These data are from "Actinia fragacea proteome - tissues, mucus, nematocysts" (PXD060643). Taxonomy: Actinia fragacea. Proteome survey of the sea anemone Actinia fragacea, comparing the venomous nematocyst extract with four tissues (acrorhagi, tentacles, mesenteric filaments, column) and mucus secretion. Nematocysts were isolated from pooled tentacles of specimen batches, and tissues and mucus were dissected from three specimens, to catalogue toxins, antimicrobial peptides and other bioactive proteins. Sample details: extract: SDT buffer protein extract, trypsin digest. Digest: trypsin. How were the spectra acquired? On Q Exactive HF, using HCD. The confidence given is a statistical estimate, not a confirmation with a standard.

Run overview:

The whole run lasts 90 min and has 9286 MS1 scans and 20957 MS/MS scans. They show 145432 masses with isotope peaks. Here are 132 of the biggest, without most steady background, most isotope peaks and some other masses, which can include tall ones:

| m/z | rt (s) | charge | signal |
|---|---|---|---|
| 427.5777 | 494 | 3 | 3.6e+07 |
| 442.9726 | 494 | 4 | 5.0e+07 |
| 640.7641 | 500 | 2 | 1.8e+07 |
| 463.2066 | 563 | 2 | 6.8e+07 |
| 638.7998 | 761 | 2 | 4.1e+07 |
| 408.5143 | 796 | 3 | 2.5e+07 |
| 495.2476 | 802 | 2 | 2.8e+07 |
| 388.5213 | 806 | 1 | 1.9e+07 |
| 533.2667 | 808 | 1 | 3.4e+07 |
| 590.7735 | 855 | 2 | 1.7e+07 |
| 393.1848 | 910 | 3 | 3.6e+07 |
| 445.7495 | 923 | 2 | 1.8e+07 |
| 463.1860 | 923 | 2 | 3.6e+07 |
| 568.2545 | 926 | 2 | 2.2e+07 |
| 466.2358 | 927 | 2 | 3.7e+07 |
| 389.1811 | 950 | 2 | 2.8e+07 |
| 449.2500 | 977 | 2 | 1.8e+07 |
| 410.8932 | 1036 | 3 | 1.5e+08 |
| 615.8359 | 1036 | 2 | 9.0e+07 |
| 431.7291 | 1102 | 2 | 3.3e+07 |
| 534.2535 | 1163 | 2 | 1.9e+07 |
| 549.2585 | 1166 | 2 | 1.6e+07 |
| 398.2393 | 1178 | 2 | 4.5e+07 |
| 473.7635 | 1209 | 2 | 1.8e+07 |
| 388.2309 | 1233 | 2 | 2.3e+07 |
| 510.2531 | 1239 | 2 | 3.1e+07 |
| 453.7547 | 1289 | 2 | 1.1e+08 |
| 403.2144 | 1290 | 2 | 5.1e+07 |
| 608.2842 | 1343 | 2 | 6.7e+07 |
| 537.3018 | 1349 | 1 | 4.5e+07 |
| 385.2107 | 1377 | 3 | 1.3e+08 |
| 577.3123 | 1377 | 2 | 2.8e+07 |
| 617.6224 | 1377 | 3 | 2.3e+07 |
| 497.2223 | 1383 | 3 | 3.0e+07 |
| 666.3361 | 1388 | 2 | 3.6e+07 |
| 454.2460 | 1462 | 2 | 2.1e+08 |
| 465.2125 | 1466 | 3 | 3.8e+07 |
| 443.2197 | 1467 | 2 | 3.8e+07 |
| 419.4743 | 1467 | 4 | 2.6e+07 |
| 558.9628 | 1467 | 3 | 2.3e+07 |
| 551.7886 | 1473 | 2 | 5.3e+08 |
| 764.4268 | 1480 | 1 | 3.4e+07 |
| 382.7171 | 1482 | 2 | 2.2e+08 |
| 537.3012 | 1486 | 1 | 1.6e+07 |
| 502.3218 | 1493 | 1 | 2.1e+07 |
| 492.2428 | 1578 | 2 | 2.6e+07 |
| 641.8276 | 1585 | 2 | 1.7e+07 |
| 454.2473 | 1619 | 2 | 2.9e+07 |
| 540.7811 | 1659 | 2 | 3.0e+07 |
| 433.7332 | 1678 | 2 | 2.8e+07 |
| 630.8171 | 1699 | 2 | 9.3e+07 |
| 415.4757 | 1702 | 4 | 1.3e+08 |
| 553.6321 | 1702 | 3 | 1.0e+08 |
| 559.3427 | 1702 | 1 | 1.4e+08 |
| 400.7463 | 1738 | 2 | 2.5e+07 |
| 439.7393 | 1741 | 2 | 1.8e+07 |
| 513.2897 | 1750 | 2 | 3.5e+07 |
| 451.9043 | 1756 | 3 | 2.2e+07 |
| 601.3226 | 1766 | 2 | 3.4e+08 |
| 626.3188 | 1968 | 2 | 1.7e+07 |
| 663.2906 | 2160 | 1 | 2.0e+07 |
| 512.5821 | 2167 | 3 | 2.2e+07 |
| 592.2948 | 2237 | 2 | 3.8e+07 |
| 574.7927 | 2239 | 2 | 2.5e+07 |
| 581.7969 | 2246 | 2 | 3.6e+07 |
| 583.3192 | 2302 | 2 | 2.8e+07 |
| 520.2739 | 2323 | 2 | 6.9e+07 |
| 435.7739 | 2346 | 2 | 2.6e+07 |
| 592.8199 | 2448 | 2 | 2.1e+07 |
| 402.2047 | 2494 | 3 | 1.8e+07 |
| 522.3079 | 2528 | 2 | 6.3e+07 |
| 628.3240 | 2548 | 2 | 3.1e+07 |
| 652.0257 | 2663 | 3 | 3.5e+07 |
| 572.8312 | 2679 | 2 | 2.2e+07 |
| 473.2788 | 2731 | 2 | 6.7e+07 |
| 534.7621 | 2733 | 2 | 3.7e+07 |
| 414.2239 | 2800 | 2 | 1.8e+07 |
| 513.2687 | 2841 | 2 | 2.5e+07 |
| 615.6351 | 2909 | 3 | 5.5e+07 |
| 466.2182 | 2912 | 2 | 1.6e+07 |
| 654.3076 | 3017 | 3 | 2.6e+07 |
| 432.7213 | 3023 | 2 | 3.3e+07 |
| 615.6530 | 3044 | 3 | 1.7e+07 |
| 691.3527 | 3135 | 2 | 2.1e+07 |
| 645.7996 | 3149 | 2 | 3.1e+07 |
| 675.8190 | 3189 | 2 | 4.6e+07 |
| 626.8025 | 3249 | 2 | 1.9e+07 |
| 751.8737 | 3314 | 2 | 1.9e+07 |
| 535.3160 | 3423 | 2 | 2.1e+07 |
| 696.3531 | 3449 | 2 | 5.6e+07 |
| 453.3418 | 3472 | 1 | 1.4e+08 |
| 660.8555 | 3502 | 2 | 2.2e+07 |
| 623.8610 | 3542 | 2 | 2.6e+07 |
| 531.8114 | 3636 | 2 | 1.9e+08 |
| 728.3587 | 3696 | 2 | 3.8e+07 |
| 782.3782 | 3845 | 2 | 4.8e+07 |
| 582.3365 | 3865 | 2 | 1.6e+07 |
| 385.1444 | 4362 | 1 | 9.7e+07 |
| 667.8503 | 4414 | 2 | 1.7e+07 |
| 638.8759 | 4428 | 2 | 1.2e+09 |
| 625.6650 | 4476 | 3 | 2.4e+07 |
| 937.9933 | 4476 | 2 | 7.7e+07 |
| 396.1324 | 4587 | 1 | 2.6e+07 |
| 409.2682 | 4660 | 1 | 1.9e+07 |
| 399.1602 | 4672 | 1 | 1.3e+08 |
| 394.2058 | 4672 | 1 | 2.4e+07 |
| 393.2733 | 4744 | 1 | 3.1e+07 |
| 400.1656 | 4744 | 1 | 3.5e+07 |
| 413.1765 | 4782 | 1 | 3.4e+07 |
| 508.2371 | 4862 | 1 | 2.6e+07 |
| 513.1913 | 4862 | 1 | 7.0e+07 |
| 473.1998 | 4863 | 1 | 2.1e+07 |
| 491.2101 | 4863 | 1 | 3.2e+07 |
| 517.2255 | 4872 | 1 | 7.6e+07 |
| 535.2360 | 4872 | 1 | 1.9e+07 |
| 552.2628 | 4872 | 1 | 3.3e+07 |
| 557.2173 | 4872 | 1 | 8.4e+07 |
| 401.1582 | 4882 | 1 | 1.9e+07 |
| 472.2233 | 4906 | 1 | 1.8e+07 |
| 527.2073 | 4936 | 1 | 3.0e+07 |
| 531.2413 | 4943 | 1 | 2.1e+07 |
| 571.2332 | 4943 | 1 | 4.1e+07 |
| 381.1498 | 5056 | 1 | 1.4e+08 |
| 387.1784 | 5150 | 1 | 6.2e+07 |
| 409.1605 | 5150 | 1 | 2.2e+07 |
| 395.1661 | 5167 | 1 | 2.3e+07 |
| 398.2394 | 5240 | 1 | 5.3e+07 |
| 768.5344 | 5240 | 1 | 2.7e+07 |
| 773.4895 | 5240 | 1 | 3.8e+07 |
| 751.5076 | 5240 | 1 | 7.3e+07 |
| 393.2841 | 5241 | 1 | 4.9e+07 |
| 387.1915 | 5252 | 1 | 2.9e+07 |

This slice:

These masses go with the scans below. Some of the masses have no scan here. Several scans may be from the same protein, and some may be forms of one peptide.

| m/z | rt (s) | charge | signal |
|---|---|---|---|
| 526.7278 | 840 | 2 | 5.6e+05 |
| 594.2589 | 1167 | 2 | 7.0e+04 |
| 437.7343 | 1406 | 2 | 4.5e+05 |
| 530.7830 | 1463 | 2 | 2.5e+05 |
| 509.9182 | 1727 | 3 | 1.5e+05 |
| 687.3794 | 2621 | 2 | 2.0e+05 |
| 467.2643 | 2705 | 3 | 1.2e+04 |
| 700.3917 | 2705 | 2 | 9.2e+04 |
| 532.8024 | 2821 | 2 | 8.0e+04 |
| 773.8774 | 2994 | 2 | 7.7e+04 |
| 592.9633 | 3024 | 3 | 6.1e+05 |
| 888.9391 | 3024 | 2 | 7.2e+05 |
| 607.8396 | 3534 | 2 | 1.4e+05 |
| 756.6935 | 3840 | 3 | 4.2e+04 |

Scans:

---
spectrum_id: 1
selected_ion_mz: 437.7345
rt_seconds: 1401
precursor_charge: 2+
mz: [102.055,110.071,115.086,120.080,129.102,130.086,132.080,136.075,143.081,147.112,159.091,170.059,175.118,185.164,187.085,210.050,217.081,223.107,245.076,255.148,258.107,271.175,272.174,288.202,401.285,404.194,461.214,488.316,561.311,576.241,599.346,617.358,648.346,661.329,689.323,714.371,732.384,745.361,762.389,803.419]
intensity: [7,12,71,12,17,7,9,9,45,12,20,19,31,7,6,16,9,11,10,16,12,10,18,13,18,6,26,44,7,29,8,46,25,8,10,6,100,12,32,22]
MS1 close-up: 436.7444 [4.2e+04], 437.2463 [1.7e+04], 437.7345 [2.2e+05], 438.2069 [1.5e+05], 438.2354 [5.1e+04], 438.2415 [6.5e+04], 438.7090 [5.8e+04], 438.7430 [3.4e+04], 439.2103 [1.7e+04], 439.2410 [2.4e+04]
Peptide call: AADESLLR (confidence 99%)
Source protein: Radixin-like (LOC116303168, A0A6P8IQI0, Actinia tenebrosa)
Fragment matches:
175.118	y1 +R
288.202	y2 +L
401.285	y3 +L
488.316	y4 +S
617.358	y5 +E
732.384	y6 +D
803.419	y7 +A
143.081	b2 +AA
258.107	b3 +D
271.175	y2-NH3
599.346	y5-H2O
714.371	y6-H2O
115.086	a2
217.081	internal ES
245.076	internal DE
102.055	imm E

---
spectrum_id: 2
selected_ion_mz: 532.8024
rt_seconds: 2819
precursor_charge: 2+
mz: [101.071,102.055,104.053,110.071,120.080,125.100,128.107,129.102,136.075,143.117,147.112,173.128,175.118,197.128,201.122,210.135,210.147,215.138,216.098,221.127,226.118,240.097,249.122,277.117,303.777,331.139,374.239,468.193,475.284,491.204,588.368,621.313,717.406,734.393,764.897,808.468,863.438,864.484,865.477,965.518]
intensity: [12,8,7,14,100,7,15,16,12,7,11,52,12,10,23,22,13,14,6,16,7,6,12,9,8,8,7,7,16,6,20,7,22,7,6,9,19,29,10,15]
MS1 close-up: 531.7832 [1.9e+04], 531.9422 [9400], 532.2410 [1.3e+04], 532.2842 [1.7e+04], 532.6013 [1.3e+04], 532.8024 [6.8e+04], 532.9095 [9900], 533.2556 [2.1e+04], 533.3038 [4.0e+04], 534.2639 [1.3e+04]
Peptide call: ISFELTNIK (confidence 99%)
Source protein: Uncharacterized protein LOC116302021 isoform X1 (LOC116302021, A0A6P8IJU7, Actinia tenebrosa)
Fragment matches:
147.112	y1 +K
374.239	y3 +NI
475.284	y4 +T
588.368	y5 +L
717.406	y6 +E
864.484	y7 +F
201.122	b2 +IS
129.102	y1-H2O
173.128	a2
197.128	internal LT-H2O
215.138	internal LT
216.098	internal TN
249.122	internal FE-CO
277.117	internal FE
102.055	imm E
120.080	imm F

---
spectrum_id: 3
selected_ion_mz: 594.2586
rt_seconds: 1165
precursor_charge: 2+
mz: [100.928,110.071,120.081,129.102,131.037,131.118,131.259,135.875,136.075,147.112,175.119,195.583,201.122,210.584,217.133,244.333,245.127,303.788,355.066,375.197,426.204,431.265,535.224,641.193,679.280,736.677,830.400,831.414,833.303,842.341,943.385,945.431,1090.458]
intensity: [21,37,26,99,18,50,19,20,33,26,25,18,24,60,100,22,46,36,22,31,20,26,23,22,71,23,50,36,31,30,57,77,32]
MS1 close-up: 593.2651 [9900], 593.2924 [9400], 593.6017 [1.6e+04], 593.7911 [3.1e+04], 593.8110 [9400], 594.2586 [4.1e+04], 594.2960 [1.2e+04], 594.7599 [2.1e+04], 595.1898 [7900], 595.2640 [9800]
Peptide call: none found

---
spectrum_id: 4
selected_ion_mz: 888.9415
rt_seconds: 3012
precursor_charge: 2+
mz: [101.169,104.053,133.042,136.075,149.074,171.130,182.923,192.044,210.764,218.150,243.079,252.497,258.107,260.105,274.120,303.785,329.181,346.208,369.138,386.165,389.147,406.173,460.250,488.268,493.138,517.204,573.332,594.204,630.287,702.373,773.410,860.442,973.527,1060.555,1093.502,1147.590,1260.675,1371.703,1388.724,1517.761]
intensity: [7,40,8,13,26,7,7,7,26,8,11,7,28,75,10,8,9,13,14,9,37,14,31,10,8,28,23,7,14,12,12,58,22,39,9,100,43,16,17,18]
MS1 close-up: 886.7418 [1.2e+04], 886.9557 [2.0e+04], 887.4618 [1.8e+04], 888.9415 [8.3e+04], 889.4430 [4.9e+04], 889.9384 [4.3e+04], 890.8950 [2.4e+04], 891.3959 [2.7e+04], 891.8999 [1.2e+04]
Peptide call: MQEQLSSLSAELNQAK (confidence 99%)
Source protein: Radixin-like (LOC116303168, A0A6P8IQI0, Actinia tenebrosa)
Fragment matches:
218.150	y2 +AK
346.208	y3 +Q
460.250	y4 +N
573.332	y5 +L
702.373	y6 +E
773.410	y7 +A
860.442	y8 +S
973.527	y9 +L
1060.555	y10 +S
1147.590	y11 +S
1260.675	y12 +L
1388.724	y13 +Q
1517.761	y14 +E
260.105	b2 +MQ
389.147	b3 +E
517.204	b4 +Q
630.287	b5 +L
329.181	y3-NH3
1371.703	y13-NH3
243.079	b2-NH3
258.107	internal QE
386.165	internal QEQ
104.053	imm M

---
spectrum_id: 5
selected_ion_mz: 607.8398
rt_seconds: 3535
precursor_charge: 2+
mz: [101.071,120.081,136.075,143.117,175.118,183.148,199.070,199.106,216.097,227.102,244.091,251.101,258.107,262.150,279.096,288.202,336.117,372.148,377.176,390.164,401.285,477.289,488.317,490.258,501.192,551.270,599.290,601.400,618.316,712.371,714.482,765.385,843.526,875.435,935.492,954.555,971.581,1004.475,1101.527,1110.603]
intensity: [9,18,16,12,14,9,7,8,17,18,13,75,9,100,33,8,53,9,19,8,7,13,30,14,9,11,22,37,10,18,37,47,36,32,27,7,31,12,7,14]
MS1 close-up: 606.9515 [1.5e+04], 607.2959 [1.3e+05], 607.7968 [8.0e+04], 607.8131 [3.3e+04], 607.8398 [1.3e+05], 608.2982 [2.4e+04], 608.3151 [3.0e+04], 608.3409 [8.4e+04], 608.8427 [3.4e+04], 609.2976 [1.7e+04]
Peptide call: NEQELLSILR (confidence 99%)
Source protein: U-actitoxin-Avd8a-like (LOC116293320, A0A6P8HV92, Actinia tenebrosa)
Fragment matches:
175.118	y1 +R
288.202	y2 +L
401.285	y3 +I
488.317	y4 +S
601.400	y5 +L
714.482	y6 +L
843.526	y7 +E
971.581	y8 +Q
244.091	b2 +NE
372.148	b3 +Q
501.192	b4 +E
954.555	y8-NH3
477.289	y8-H2O^2
216.097	a2
101.071	imm Q

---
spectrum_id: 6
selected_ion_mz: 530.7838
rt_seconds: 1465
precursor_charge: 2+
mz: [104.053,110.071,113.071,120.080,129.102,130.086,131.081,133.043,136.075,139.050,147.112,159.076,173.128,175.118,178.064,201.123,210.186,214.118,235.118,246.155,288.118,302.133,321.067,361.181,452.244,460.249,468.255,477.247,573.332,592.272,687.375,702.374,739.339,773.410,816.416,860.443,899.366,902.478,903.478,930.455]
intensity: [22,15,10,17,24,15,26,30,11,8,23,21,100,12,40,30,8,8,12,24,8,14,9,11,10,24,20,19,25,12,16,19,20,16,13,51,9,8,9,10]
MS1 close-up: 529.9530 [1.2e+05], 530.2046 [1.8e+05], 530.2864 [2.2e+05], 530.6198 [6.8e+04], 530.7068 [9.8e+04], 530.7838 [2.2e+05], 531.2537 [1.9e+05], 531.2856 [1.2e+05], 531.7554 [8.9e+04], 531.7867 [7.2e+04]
Against scan 4, this peptide measures about 716.32 Da lighter. Recurring here: scan 4's y4, y5, y6, y7 and y8.
Peptide call: SLSAELNQAK (confidence 99%)
Source protein: Radixin-like (LOC116303168, A0A6P8IQI0, Actinia tenebrosa)
Fragment matches:
147.112	y1 +K
460.249	y4 +NQA
573.332	y5 +L
702.374	y6 +E
773.410	y7 +A
860.443	y8 +S
201.123	b2 +SL
129.102	y1-H2O
130.086	y1-NH3
173.128	a2
288.118	internal SAE

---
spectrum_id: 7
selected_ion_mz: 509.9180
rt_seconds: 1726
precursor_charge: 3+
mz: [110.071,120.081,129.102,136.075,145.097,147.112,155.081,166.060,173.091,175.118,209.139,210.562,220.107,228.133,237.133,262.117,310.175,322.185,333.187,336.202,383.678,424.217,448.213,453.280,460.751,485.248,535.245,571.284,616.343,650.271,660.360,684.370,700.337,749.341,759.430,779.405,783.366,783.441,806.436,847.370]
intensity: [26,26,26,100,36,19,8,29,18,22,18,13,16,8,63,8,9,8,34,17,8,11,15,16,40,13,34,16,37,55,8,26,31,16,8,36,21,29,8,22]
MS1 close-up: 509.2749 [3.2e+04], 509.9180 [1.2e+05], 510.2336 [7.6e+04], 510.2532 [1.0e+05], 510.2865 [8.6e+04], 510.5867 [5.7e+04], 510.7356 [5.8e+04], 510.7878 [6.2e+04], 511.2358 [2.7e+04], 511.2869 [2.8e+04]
Peptide call: KGPGLYYVDSDGTR (confidence 99%)
Source protein: Proteasome subunit beta (LOC116296427, A0A6P8HV76, Actinia tenebrosa)
Fragment matches:
175.118	y1 +R
333.187	y3 +GT
448.213	y4 +D
535.245	y5 +S
650.271	y6 +D
749.341	y7 +V
453.280	b5
616.343	b6 +Y
779.405	b7 +Y
322.185	b4-H2O
155.081	internal GP
136.075	imm Y

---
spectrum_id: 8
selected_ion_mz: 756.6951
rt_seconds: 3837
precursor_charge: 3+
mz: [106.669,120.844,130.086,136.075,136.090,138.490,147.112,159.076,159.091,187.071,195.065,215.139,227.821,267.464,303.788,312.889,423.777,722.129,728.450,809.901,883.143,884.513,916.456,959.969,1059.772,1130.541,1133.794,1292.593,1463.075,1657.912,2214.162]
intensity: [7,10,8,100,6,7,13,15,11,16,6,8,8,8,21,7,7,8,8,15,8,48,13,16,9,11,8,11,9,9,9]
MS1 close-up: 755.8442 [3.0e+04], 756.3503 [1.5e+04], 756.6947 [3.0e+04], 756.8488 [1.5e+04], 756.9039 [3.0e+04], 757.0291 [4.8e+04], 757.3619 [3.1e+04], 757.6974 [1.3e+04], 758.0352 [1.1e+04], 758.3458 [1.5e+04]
Peptide call: DAYSGGVVNLYHMQETGWIK (confidence 90%)
Source protein: Proteasome subunit beta (LOC116296427, A0A6P8HV76, Actinia tenebrosa)
Fragment matches:
147.112	y1 +K
1292.593	y10
809.901	y13^2 +VNL
916.456	y16^2 +GGV
959.969	y17^2 +S
187.071	b2 +DA
130.086	y1-NH3
159.076	a2
136.075	imm Y
159.091	imm W

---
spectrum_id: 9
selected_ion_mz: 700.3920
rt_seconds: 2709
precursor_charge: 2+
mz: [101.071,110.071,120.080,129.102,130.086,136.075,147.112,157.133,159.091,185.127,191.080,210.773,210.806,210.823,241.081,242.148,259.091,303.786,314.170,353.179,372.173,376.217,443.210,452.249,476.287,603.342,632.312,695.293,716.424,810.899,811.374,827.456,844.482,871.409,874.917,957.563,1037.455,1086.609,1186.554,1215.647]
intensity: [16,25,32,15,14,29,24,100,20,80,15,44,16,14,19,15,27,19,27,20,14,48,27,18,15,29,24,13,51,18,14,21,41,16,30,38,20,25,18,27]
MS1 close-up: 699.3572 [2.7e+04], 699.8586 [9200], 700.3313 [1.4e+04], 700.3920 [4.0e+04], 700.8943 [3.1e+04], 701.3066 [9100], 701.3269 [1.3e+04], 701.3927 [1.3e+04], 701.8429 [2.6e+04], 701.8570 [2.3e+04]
Peptide call: ALEELQLQVTQK (confidence 99%)
Source protein: Radixin-like (LOC116303168, A0A6P8IQI0, Actinia tenebrosa)
Fragment matches:
147.112	y1 +K
376.217	y3 +TQ
603.342	y5 +QV
716.424	y6 +L
844.482	y7 +Q
957.563	y8 +L
1086.609	y9 +E
1215.647	y10 +E
185.127	b2 +AL
314.170	b3 +E
443.210	b4 +E
129.102	y1-H2O
130.086	y1-NH3
827.456	y7-NH3
157.133	a2
241.081	internal EE-H2O
242.148	internal LQ
259.091	internal EE
372.173	internal LEE
101.071	imm Q

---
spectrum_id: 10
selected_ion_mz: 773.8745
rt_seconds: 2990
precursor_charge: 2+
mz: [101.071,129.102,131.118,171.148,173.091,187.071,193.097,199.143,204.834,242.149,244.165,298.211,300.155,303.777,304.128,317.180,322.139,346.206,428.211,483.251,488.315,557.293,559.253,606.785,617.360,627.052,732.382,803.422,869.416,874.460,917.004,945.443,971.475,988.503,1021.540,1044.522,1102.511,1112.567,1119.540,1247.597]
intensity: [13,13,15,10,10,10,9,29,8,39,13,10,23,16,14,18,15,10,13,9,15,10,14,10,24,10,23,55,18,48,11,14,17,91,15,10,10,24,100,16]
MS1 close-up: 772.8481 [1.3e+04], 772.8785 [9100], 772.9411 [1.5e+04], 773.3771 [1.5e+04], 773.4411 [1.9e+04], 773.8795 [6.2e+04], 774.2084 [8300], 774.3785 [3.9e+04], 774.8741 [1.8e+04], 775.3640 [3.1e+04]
Against scan 1, this peptide measures about 672.28 Da heavier. Shared peaks include that scan's y4, y5, y6 and y7.
Peptide call: ADLQMNAADESLLR (confidence 99%)
Source protein: Radixin-like (LOC116303168, A0A6P8IQI0, Actinia tenebrosa)
Fragment matches:
488.315	y4
617.360	y5 +E
732.382	y6 +D
803.422	y7 +A
874.460	y8 +A
988.503	y9 +N
1119.540	y10 +M
1247.597	y11 +Q
187.071	b2 +AD
300.155	b3 +L
428.211	b4 +Q
559.253	b5 +M
971.475	y9-NH3
1102.511	y10-NH3
242.149	internal LQ
101.071	imm Q

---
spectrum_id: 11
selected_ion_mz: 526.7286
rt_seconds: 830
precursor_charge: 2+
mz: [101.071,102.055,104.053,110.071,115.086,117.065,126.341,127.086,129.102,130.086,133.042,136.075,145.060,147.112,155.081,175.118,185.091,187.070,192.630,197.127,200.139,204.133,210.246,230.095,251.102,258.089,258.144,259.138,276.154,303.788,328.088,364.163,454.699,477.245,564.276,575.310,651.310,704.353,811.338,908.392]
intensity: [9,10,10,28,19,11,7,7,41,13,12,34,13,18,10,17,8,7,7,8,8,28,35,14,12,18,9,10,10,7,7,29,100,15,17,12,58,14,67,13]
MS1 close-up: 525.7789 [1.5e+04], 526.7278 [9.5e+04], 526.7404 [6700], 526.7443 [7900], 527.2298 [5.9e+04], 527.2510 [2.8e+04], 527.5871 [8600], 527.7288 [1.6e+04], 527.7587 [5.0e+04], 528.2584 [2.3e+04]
Peptide call: SGPC(cam)SSLC(cam)GK (confidence 99%)
Source protein: A disintegrin and metalloproteinase with thrombospondin motifs 16-like (LOC116307800, A0A6P8J221, Actinia tenebrosa)
Fragment matches:
147.112	y1 +K
204.133	y2 +G
364.163	y3 +C(cam)
477.245	y4 +L
564.276	y5 +S
651.310	y6 +S
811.338	y7 +C(cam)
908.392	y8 +P
454.699	y8^2
145.060	b2 +SG
129.102	y1-H2O
130.086	y1-NH3
117.065	a2
127.086	internal GP-CO
155.081	internal GP
230.095	internal PC(cam)-CO
258.089	internal PC(cam)
133.042	imm C(cam)

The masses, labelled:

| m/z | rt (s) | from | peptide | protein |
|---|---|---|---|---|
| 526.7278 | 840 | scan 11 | SGPC(cam)SSLC(cam)GK | A disintegrin and metalloproteinase with thrombospondin motifs 16-like (A0A6P8J221) |
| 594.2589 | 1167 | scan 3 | no label | - |
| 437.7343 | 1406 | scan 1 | AADESLLR | Radixin-like (A0A6P8IQI0) |
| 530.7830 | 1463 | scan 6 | SLSAELNQAK | Radixin-like (A0A6P8IQI0) |
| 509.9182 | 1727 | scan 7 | KGPGLYYVDSDGTR | Proteasome subunit beta (A0A6P8HV76) |
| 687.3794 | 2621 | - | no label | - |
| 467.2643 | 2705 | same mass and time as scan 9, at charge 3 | ALEELQLQVTQK | Radixin-like (A0A6P8IQI0) |
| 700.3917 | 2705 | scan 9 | ALEELQLQVTQK | Radixin-like (A0A6P8IQI0) |
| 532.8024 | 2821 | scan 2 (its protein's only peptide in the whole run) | ISFELTNIK | Uncharacterized protein LOC116302021 isoform X1 (A0A6P8IJU7) (rests on one peptide) |
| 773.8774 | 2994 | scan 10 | ADLQMNAADESLLR | Radixin-like (A0A6P8IQI0) |
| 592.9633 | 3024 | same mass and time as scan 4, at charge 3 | MQEQLSSLSAELNQAK | Radixin-like (A0A6P8IQI0) |
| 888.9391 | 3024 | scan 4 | MQEQLSSLSAELNQAK | Radixin-like (A0A6P8IQI0) |
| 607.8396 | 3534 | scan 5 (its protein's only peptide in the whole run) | NEQELLSILR | U-actitoxin-Avd8a-like (A0A6P8HV92) (rests on one peptide) |
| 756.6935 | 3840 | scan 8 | DAYSGGVVNLYHMQETGWIK | Proteasome subunit beta (A0A6P8HV76) |

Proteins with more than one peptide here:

- Scans 1, 4, 6, 9 and 10: 5 peptides of Radixin-like (LOC116303168, A0A6P8IQI0, Actinia tenebrosa). These scans cover residues 452-463, 472-485 and 500-515 of its 559 residues.
- Scans 7 and 8: 2 peptides of Proteasome subunit beta (LOC116296427, A0A6P8HV76, Actinia tenebrosa). These scans cover residues 181-194 and 241-260 of its 281 residues.